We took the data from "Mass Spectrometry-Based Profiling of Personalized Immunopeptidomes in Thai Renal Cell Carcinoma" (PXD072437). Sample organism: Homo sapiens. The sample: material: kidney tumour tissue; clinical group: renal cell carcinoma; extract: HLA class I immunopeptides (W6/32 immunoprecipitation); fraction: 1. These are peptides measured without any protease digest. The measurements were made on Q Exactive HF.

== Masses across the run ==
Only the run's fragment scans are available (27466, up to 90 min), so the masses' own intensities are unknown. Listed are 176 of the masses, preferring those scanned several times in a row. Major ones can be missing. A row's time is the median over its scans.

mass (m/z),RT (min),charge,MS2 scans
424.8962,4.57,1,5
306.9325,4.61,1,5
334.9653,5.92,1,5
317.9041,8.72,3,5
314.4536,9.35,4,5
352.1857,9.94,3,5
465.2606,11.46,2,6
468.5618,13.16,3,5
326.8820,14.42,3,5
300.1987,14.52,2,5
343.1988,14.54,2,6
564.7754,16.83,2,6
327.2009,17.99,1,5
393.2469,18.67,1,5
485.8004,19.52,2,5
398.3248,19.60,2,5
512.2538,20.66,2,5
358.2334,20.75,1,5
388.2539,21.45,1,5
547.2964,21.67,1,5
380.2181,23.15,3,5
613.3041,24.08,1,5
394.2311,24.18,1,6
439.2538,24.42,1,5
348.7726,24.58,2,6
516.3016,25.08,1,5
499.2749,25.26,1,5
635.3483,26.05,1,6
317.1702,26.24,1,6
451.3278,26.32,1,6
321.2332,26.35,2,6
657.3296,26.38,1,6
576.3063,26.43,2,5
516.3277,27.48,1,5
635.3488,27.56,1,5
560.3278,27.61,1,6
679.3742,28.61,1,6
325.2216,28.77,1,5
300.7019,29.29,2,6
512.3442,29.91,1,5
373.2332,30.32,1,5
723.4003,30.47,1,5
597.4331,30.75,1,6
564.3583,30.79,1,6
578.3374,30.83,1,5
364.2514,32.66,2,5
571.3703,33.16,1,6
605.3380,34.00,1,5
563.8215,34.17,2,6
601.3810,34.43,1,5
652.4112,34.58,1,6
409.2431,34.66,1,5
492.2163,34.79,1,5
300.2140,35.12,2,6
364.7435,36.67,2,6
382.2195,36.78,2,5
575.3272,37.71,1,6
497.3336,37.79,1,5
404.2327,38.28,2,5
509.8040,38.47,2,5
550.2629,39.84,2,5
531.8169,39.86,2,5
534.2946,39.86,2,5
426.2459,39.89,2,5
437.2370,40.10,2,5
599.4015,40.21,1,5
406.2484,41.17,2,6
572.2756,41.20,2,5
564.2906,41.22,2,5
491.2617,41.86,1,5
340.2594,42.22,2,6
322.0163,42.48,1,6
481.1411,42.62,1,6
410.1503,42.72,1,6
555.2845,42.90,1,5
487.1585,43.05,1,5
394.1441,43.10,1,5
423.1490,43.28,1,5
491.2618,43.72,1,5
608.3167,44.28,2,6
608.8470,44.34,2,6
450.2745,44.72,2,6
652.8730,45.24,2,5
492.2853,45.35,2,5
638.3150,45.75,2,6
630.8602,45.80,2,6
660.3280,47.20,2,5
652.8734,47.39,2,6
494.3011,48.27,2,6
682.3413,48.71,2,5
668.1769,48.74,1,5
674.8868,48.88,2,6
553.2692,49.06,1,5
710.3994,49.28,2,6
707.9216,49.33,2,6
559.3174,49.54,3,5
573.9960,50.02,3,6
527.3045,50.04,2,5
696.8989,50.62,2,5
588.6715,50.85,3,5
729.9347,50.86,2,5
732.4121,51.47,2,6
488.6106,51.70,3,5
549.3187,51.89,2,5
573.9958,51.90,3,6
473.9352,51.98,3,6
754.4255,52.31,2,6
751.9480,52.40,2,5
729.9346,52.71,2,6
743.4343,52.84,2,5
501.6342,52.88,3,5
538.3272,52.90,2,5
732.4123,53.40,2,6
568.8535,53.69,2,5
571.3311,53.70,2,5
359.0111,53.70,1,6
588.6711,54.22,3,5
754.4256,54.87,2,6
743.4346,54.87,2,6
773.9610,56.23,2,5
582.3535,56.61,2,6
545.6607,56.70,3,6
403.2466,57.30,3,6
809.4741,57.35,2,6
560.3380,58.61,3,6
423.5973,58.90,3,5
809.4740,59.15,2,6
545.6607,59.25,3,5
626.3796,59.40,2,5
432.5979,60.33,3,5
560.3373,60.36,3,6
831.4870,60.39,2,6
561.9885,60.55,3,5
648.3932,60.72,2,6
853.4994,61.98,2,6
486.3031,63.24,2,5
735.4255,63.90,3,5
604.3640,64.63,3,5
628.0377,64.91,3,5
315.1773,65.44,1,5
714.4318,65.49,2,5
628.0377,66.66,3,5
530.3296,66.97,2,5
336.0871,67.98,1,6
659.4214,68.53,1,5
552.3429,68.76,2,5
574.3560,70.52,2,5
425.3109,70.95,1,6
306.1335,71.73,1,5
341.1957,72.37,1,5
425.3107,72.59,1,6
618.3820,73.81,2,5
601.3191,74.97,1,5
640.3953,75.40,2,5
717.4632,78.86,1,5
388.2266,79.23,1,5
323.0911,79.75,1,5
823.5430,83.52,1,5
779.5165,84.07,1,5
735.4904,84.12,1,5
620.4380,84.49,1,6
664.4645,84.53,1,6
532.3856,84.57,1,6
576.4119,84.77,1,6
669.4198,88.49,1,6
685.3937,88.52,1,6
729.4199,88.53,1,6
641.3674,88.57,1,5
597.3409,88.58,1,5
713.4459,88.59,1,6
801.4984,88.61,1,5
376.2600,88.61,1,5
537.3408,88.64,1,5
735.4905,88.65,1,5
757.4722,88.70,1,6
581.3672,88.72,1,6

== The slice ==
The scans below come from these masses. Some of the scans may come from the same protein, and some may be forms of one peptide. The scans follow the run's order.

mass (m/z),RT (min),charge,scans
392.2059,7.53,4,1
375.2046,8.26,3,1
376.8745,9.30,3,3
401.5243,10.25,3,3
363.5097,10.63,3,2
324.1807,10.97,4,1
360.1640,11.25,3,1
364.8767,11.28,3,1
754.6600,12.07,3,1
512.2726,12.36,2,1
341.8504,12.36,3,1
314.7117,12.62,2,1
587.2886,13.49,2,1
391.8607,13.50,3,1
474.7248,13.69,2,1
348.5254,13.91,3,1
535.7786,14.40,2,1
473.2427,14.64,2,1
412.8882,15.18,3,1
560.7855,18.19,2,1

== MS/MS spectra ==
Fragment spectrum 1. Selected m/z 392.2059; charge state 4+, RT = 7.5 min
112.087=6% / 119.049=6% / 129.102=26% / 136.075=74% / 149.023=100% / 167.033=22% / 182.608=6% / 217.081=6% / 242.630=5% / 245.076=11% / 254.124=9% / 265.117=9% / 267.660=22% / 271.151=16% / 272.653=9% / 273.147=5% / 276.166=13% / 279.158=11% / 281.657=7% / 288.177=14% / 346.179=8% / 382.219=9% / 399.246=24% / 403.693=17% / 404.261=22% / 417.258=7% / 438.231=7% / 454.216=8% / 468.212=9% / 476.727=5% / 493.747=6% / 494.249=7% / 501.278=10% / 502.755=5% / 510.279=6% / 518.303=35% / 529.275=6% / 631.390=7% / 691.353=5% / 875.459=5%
Fragment assignments:
ion	m/z
imm. R-NH3	112.087
imm. Y	136.075
int ED-CO	217.081
int ED	245.076
b2-NH3	254.124
b2	271.151
b4-H2O(2+)	272.653
b4-NH3(2+)	273.147
y2	276.166
b4(2+)	281.657
b5(2+)	346.179
b3-NH3	382.219
b3	399.246
b6(2+)	403.693
y3	404.261
y7(2+)	438.231
b7(2+)	468.212
y8-H2O(2+)	493.747
y8-H2O(2+) isotope	494.249
y4-NH3	501.278
y8(2+)	502.755
y4	518.303
y5	631.390
b5	691.353
y7	875.459
Likeliest peptide: RNKYEDEINKRT - very high, 99%
Protein: Keratin, type II cytoskeletal 1 (KRT1, P04264) (or a close relative), a common contaminant

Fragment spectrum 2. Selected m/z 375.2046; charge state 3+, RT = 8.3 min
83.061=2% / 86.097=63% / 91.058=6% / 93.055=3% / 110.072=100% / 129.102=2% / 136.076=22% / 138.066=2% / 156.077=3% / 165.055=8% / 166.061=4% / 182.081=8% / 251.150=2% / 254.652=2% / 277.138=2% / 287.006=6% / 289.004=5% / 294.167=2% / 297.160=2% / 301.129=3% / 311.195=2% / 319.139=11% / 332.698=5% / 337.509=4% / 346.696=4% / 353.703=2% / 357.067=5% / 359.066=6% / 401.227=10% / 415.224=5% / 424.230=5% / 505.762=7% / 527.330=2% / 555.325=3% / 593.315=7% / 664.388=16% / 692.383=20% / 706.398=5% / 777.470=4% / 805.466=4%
Fragment assignments:
ion	m/z
imm. L/I	86.097
imm. H	110.072
imm. Y	136.076
y1	182.081
b2	251.150
int HR	294.167
y2-H2O	301.129
y2	319.139
y8(3+)	337.509
b6(2+)	353.703
y8(2+)	505.762
b6	706.398
a7	777.470
b7	805.466
Likeliest peptide: IHRELGVHY - high, 90%
Protein: Arf-GAP with SH3 domain, ANK repeat and PH domain-containing protein 2 (ASAP2, O43150)

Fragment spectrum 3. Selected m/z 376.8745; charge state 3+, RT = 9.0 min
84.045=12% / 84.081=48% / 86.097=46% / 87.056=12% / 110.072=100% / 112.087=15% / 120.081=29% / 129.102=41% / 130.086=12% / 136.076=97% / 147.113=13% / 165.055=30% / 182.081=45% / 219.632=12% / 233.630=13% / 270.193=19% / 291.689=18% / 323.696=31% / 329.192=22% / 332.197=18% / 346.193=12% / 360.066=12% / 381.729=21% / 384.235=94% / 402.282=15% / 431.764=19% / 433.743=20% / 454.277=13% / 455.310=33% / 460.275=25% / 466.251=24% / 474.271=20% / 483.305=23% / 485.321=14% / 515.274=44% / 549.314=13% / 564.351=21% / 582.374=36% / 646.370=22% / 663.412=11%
Fragment assignments:
ion	m/z
imm. L/I	86.097
imm. H	110.072
imm. R-NH3	112.087
imm. Y	136.076
y1	182.081
b5(2+)	323.696
b8(2+)	474.271
y8(2+)	515.274
Likeliest peptide: VHRPRMIGY - high, 90%
Protein: Solute carrier organic anion transporter family member 2B1 (SLCO2B1, O94956)

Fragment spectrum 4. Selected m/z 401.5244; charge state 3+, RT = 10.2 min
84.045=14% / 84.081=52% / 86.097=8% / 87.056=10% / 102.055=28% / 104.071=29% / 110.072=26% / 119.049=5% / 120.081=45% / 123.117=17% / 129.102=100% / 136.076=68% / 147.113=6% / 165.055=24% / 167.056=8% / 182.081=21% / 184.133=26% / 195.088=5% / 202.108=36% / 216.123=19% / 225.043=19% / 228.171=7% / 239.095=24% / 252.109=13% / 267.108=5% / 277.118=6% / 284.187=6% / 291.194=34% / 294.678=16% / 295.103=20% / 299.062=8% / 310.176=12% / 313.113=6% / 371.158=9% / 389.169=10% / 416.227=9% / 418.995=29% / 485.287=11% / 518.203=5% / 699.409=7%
Fragment assignments:
ion	m/z
imm. E-H2O	84.045
imm. K-NH3	84.081
a1	87.056
imm. E	102.055
imm. H	110.072
imm. F	120.081
imm. Y	136.076
y1	182.081
b3(2+)	195.088
b2	252.109
y2	310.176
b3-H2O	371.158
b3	389.169
Likeliest peptide: NHHEFEVKY - very high, 99%
Protein: DnaJ homolog subfamily C member 13 (DNAJC13, O75165)

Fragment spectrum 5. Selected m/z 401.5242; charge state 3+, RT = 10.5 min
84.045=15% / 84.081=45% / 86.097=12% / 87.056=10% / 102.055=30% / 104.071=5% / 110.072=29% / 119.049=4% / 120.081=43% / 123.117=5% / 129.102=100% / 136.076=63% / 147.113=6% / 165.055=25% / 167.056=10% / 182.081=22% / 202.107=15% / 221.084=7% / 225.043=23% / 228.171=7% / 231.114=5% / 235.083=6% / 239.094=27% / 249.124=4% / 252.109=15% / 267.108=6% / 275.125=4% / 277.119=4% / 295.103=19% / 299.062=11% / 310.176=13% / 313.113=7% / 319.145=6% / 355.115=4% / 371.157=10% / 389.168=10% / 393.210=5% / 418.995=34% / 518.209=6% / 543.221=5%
The same precursor as scan 4 and at about the same time. Shared peaks include that scan's b2, b3, y1 and y2.
Fragment assignments:
ion	m/z
imm. E-H2O	84.045
imm. K-NH3	84.081
a1	87.056
imm. E	102.055
imm. H	110.072
imm. F	120.081
imm. Y	136.076
y1	182.081
b2-NH3	235.083
b2	252.109
y2	310.176
b3-H2O	371.157
b3	389.168
b4	518.209
int HEFE	543.221
Likeliest peptide: NHHEFEVKY - very high, 99%
Protein: DnaJ homolog subfamily C member 13 (DNAJC13, O75165)

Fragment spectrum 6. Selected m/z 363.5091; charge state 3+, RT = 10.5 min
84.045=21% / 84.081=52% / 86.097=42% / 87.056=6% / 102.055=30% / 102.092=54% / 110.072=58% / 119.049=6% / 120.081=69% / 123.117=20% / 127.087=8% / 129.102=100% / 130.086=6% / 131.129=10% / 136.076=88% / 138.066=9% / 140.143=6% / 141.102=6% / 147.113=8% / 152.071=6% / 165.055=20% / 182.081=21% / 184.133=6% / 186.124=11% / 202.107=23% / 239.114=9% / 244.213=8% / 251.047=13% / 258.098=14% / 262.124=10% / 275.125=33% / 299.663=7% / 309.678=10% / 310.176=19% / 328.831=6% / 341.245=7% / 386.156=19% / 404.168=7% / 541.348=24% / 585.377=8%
Compared with scan 5, the neutral mass is about 114.05 Da lighter. Shared peaks include that scan's y1 and y2. Moved by the same mass: scan 5's b3 to 275.125 (b2 here), b4 to 404.168 (b3 here).
Fragment assignments:
ion	m/z
imm. E-H2O	84.045
imm. K-NH3	84.081
imm. E	102.055
imm. H	110.072
imm. F	120.081
imm. Y	136.076
b2(2+)	138.066
y1	182.081
b2	275.125
y2	310.176
b3-H2O	386.156
b3	404.168
Likeliest peptide: HHEFEVKY - high, 95%
Protein: DnaJ homolog subfamily C member 13 (DNAJC13, O75165)

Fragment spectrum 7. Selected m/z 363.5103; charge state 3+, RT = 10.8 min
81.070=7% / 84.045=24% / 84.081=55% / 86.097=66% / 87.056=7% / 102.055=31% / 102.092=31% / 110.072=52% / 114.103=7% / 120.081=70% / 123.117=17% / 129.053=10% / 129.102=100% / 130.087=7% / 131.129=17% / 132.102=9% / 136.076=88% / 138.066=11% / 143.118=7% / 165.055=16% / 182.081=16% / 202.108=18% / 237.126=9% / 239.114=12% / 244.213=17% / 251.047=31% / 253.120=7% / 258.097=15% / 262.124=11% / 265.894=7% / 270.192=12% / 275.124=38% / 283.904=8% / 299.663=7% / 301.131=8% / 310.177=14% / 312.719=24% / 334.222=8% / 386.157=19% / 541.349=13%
The same precursor as scan 6 and at about the same time. Shared peaks include scan 6's b2, b2(2+), y1 and y2.
Fragment assignments:
ion	m/z
imm. E-H2O	84.045
imm. K-NH3	84.081
imm. E	102.055
imm. H	110.072
imm. F	120.081
imm. Y	136.076
b2(2+)	138.066
y1	182.081
b2	275.124
y2	310.177
b3-H2O	386.157
Likeliest peptide: HHEFEVKY - high, 85%
Protein: DnaJ homolog subfamily C member 13 (DNAJC13, O75165)

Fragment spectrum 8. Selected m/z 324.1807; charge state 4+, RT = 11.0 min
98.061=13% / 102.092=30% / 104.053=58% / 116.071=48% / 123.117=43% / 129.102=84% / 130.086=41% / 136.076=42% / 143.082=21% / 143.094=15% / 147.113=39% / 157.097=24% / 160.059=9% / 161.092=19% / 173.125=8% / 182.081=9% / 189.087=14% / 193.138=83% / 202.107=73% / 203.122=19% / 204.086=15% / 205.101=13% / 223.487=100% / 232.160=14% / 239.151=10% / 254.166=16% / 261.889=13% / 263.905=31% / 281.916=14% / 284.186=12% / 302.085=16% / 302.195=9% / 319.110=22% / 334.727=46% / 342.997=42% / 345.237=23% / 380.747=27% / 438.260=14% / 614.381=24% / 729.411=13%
Fragment assignments:
ion	m/z
imm. M	104.053
y1-H2O	129.102
y1-NH3	130.086
y1	147.113
a2	161.092
b2	189.087
y6(3+)	254.166
y6(2+)	380.747
y7(2+)	438.260
Likeliest peptide: STMVDVRVMKK - high, 90%
Protein: Transcriptional regulator ATRX (ATRX, P46100)

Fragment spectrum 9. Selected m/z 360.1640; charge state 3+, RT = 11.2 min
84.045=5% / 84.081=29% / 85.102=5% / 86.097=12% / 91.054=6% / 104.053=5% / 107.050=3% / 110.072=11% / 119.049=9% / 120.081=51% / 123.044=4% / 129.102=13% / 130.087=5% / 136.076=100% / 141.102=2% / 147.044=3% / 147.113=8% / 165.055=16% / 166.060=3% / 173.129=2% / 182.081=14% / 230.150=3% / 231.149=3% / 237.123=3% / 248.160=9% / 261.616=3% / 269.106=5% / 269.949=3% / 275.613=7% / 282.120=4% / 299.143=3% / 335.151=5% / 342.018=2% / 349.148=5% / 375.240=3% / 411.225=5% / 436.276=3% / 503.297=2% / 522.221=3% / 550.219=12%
Fragment assignments:
ion	m/z
imm. M	104.053
imm. H	110.072
imm. F	120.081
imm. Y	136.076
y1	182.081
b2	269.106
b5(2+)	275.613
int HSG	282.120
b6(2+)	349.148
a5	522.221
b5	550.219
Likeliest peptide: MHSGHFVTY - high, 95%
Protein: Ubiquitin carboxyl-terminal hydrolase 30 (USP30, Q70CQ3)

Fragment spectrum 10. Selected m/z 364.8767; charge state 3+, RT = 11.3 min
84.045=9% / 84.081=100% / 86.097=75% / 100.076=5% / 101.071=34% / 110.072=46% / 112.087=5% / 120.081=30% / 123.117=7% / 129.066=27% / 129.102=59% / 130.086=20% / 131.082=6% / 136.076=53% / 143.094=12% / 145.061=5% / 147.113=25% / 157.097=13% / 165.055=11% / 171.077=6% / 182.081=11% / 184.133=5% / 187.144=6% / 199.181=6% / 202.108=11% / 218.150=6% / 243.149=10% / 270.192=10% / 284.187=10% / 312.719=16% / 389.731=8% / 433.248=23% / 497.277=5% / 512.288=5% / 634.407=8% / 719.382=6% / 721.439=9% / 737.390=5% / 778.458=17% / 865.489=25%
Fragment assignments:
ion	m/z
imm. K-NH3	84.081
imm. L/I	86.097
int GA-CO	101.071
imm. R-NH3	112.087
imm. F	120.081
int GA	129.066
a2	129.102
y1-NH3	130.086
int SG	145.061
y1	147.113
b2	157.097
y2	218.150
int RL	270.192
y7(2+)	389.731
y8(2+)	433.248
y10(2+)	497.277
y5	634.407
y6	721.439
y7	778.458
y8	865.489
Likeliest peptide: VGASGSFRLAK - very high, 99%
Protein: Histone H1.0 (H1-0, P07305)

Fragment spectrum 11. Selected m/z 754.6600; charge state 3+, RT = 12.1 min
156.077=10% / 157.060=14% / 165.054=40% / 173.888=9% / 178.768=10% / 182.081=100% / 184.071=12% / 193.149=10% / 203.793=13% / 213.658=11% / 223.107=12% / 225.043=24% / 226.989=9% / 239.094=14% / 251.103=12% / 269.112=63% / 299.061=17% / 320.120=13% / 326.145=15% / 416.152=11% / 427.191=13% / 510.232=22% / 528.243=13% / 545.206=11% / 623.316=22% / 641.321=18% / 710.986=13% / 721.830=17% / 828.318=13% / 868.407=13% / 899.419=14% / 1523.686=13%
Fragment assignments: no assignments
Likeliest peptide: no reliable match

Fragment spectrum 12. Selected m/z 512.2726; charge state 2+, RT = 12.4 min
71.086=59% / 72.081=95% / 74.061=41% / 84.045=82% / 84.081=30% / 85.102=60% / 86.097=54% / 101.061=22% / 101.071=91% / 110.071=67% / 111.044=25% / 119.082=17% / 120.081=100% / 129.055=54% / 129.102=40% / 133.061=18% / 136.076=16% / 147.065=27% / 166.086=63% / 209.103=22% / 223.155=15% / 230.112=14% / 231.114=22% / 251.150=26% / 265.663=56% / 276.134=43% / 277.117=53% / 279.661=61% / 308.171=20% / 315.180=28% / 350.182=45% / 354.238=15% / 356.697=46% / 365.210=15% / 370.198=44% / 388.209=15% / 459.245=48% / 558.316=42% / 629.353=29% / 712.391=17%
Fragment assignments:
ion	m/z
imm. V	72.081
imm. T	74.061
imm. Q-NH3	84.045
imm. L/I	86.097
imm. Q	101.071
imm. H	110.071
imm. F	120.081
y1	166.086
int HA	209.103
a2	223.155
int TQ	230.112
b2	251.150
y2-H2O	276.134
y2-NH3	277.117
b5(2+)	279.661
int HAV	308.171
b6(2+)	315.180
b7-H2O(2+)	356.697
b3-H2O	370.198
b3	388.209
b4	459.245
b5	558.316
b6	629.353
b7-H2O	712.391
Likeliest peptide: HLHAVATQF - very high, 99%
Protein: Class E basic helix-loop-helix protein 41 (BHLHE41, Q9C0J9)

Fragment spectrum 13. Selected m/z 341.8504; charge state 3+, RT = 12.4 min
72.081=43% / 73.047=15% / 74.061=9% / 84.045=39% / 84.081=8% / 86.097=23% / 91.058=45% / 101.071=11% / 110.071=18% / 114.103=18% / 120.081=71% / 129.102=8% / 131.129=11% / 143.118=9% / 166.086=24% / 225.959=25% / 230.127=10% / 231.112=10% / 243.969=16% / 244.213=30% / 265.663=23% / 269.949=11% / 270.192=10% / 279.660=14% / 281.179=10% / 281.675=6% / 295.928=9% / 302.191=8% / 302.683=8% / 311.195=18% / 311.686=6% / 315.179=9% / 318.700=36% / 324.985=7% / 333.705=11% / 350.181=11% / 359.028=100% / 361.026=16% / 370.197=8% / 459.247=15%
The same neutral mass as scan 12, at another charge and at about the same time. Shared peaks include scan 12's b4, b5(2+), b6(2+) and y1.
Fragment assignments:
ion	m/z
imm. V	72.081
imm. T	74.061
imm. Q-NH3	84.045
imm. L/I	86.097
imm. Q	101.071
imm. H	110.071
imm. F	120.081
y1	166.086
b4(2+)	230.127
b5(2+)	279.660
b6(2+)	315.179
b3-H2O	370.197
b4	459.247
Likeliest peptide: HLHAVATQF - high, 95%
Protein: Class E basic helix-loop-helix protein 41 (BHLHE41, Q9C0J9)

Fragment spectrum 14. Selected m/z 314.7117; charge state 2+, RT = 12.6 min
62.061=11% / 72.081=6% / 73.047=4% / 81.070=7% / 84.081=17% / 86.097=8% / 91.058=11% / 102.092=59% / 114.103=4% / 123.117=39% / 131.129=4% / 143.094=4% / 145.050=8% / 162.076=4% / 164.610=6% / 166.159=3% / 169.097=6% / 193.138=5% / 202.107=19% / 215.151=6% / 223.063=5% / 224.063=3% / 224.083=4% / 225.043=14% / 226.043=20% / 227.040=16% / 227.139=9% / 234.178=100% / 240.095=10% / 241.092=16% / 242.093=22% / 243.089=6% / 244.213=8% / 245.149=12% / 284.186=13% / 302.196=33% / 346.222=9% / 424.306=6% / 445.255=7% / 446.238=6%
Fragment assignments: no assignments
Likeliest peptide: no confident match

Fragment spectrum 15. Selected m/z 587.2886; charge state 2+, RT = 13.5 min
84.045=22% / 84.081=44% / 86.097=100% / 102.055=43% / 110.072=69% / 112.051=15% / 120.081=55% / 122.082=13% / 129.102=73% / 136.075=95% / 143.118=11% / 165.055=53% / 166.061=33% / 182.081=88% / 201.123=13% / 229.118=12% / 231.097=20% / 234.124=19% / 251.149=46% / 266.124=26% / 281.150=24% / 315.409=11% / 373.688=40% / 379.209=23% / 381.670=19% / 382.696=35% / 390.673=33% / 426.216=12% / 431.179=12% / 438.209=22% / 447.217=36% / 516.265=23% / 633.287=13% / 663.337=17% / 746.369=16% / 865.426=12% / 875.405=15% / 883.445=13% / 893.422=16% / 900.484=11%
Fragment assignments:
ion	m/z
imm. E-H2O	84.045
imm. L/I	86.097
imm. E	102.055
imm. H	110.072
imm. F	120.081
imm. Y	136.075
y1	182.081
int EV-CO	201.123
int EV	229.118
int TE	231.097
b2	251.149
int HQ	266.124
y2	281.150
b6-H2O(2+)	373.688
b3	379.209
b6(2+)	382.696
b7-H2O(2+)	438.209
b7(2+)	447.217
b4	516.265
b5	663.337
b6-H2O	746.369
a7	865.426
b7-H2O	875.405
b7	893.422
Likeliest peptide: IHQHFTEVY - very high, 99%
Protein: Kelch-like protein 7 (KLHL7, Q8IXQ5)

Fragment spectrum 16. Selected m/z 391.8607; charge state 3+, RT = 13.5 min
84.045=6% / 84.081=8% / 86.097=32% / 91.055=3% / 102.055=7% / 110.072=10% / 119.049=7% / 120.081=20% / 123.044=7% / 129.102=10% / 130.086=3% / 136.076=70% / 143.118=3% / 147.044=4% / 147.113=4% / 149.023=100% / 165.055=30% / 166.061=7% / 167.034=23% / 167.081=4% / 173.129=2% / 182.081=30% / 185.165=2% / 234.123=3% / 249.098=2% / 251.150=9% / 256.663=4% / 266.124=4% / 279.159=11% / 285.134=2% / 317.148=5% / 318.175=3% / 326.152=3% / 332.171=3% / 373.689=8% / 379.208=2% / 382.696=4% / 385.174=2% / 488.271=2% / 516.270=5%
Same neutral mass as scan 15, in a different charge state and at about the same time. The peaks in common include scan 15's b2, b3, b4, b6(2+) and y1.
Fragment assignments:
ion	m/z
imm. E-H2O	84.045
imm. L/I	86.097
imm. E	102.055
imm. H	110.072
imm. F	120.081
imm. Y	136.076
y1	182.081
b2	251.150
int HQ	266.124
int HF	285.134
b5(2+)	332.171
b6-H2O(2+)	373.689
b3	379.208
b6(2+)	382.696
a4	488.271
b4	516.270
Likeliest peptide: IHQHFTEVY - very high, 99%
Protein: Kelch-like protein 7 (KLHL7, Q8IXQ5)

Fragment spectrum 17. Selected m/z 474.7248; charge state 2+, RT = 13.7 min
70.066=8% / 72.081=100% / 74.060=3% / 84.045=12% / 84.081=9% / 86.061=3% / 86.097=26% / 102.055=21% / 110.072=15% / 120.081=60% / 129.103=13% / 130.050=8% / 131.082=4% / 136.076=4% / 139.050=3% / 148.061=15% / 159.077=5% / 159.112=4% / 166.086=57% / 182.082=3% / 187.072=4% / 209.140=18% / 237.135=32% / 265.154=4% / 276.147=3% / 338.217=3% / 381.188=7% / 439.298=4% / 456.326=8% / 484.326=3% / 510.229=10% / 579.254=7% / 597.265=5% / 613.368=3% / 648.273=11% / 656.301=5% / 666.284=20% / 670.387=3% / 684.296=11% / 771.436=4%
Fragment assignments:
ion	m/z
imm. V	72.081
imm. E-H2O	84.045
imm. E	102.055
imm. H	110.072
imm. F	120.081
int GE-CO	159.077
y1	166.086
int GE	187.072
a2	209.140
b2	237.135
y2	265.154
b4	381.188
b5	510.229
b6-H2O	579.254
b6	597.265
a7	656.301
b7-H2O	666.284
b7	684.296
Likeliest peptide: HVSGESSVF - very high, 99%
Protein: Zinc finger protein 814 (ZNF814, B7Z6K7) (or a close relative)

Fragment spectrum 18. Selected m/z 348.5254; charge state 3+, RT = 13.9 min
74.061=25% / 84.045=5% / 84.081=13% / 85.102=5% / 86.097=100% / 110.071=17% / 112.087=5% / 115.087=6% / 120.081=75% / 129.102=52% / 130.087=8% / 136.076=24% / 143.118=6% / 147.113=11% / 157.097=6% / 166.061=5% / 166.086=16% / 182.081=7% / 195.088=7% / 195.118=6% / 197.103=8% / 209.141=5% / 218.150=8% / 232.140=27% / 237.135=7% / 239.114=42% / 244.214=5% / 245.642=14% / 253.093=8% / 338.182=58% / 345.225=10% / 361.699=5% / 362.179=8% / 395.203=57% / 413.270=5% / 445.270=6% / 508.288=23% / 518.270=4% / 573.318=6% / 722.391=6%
Fragment assignments:
ion	m/z
a1	74.061
imm. L/I	86.097
imm. H	110.071
imm. R-NH3	112.087
imm. Y	136.076
y1	182.081
int HV-CO	209.141
int HV	237.135
b2	239.114
b3	338.182
y3	395.203
y4	508.288
b5-H2O	518.270
Likeliest peptide: THVPTLGRY - very high, 99%
Protein: Laminin subunit alpha-5 (LAMA5, O15230)

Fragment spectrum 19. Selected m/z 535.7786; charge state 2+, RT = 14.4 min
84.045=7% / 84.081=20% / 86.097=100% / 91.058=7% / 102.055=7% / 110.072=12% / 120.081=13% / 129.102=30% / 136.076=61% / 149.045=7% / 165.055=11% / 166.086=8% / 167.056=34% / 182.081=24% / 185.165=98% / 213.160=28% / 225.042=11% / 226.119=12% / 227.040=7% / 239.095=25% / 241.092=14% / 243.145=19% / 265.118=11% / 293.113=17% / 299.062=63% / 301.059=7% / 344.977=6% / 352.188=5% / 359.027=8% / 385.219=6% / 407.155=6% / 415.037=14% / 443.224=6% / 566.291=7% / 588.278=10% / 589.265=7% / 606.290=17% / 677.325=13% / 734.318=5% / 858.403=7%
Fragment assignments:
ion	m/z
imm. E-H2O	84.045
imm. K-NH3	84.081
imm. L/I	86.097
imm. E	102.055
imm. Y	136.076
y1	182.081
a2	185.165
b2	213.160
int NK	243.145
int YE-CO	265.118
int YE	293.113
int NKAA	385.219
int YEN	407.155
int ENKA	443.224
y5	566.291
y6-H2O	677.325
y7	858.403
Likeliest peptide: VLYENKAAY - high, 90%
Protein: Protein Niban 2 (NIBAN2, Q96TA1)

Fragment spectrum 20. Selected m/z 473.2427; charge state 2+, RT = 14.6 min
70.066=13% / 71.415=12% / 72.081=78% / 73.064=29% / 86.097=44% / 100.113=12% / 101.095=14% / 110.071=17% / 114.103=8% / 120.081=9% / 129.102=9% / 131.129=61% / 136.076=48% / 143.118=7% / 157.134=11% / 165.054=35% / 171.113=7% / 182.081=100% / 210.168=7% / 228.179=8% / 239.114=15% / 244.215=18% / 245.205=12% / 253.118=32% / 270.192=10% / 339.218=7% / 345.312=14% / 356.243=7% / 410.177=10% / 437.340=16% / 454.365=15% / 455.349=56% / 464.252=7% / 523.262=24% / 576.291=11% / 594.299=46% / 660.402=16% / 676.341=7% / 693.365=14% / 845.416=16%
Fragment assignments:
ion	m/z
imm. V	72.081
imm. L/I	86.097
imm. H	110.071
imm. Y	136.076
int AV-CO	143.118
int AV	171.113
y1	182.081
b2	239.114
y2	253.118
b4	410.177
b5	523.262
b6-H2O	576.291
b6	594.299
b7-NH3	676.341
b7	693.365
Likeliest peptide: THGNLAVAY - very high, 99%
Protein: Tetratricopeptide repeat protein 28 (TTC28, Q96AY4)

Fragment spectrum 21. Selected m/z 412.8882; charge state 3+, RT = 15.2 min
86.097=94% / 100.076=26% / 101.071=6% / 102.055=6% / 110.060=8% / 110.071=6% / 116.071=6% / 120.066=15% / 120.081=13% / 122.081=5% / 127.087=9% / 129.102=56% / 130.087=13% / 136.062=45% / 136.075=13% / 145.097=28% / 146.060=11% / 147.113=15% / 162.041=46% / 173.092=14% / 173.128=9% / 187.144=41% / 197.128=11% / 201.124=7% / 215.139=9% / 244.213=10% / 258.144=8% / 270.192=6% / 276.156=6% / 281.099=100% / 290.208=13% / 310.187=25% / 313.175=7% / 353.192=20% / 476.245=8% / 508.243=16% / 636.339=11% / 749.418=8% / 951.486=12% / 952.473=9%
Fragment assignments:
ion	m/z
imm. L/I	86.097
imm. E	102.055
y1-H2O	129.102
y1-NH3	130.087
a2	145.097
y1	147.113
b2	173.092
y2-H2O	258.144
y2	276.156
y8(2+)	476.245
y4	508.243
y5	636.339
y6	749.418
y8	951.486
Likeliest peptide: ATLSDLKTMEK - very high, 99%
Protein: Telomerase protein component 1 (TEP1, Q99973)

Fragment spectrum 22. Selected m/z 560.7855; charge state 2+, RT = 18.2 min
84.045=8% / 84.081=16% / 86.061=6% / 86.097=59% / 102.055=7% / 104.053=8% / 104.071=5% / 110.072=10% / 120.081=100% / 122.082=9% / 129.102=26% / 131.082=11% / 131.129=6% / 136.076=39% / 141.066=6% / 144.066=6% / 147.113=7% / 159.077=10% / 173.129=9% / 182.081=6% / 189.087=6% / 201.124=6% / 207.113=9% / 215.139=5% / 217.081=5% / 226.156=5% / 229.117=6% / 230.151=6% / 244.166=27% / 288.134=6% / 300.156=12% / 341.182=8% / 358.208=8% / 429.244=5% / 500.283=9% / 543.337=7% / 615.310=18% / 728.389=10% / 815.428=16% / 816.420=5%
Fragment assignments:
ion	m/z
imm. K-NH3	84.081
imm. L/I	86.097
imm. F	120.081
y1-H2O	129.102
a2	131.082
b2-H2O	141.066
y1	147.113
b2	159.077
int SL-CO	173.129
int SL	201.124
y2-H2O	226.156
int LD	229.117
y2	244.166
b3-H2O	288.134
int LDA	300.156
y3-NH3	341.182
y3	358.208
y4	429.244
y5	500.283
y6	615.310
y7	728.389
y8	815.428
Likeliest peptide: GTFSLDAANPK - very high, 99%
Protein: Laminin subunit alpha-5 (LAMA5, O15230)

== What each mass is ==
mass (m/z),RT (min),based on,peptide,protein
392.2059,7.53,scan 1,RNKYEDEINKRT,"KRT1 (or a close relative), a contaminant"
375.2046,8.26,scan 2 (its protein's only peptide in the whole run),IHRELGVHY,ASAP2 (rests on one peptide)
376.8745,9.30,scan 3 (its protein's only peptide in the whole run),VHRPRMIGY,SLCO2B1 (rests on one peptide)
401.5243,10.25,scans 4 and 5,NHHEFEVKY,DNAJC13
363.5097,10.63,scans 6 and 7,HHEFEVKY,DNAJC13
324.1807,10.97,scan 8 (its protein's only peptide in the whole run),STMVDVRVMKK,ATRX (rests on one peptide)
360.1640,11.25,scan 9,MHSGHFVTY,USP30
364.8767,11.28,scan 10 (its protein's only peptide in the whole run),VGASGSFRLAK,H1-0 (rests on one peptide)
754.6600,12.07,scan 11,not assigned,-
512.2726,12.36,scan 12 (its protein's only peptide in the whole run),HLHAVATQF,BHLHE41 (rests on one peptide)
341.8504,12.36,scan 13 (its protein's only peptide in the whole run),HLHAVATQF,BHLHE41 (rests on one peptide)
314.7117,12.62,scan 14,not assigned,-
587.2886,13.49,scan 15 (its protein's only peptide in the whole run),IHQHFTEVY,KLHL7 (rests on one peptide)
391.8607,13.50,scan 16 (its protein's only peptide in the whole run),IHQHFTEVY,KLHL7 (rests on one peptide)
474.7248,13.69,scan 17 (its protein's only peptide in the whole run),HVSGESSVF,ZNF814 (or a close relative) (rests on one peptide)
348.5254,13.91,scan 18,THVPTLGRY,LAMA5
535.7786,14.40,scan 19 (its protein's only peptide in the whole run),VLYENKAAY,NIBAN2 (rests on one peptide)
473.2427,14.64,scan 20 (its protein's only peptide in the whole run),THGNLAVAY,TTC28 (rests on one peptide)
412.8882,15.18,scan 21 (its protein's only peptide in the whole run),ATLSDLKTMEK,TEP1 (rests on one peptide)
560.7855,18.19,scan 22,GTFSLDAANPK,LAMA5

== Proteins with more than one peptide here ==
- Scans 4, 5, 6 and 7: 2 peptides of DnaJ homolog subfamily C member 13 (DNAJC13, O75165). These scans cover residues 810-818 of its 2243 residues.
- Scans 18 and 22: 2 peptides of Laminin subunit alpha-5 (LAMA5, O15230). These scans cover residues 1291-1299 and 1613-1623 of its 3695 residues.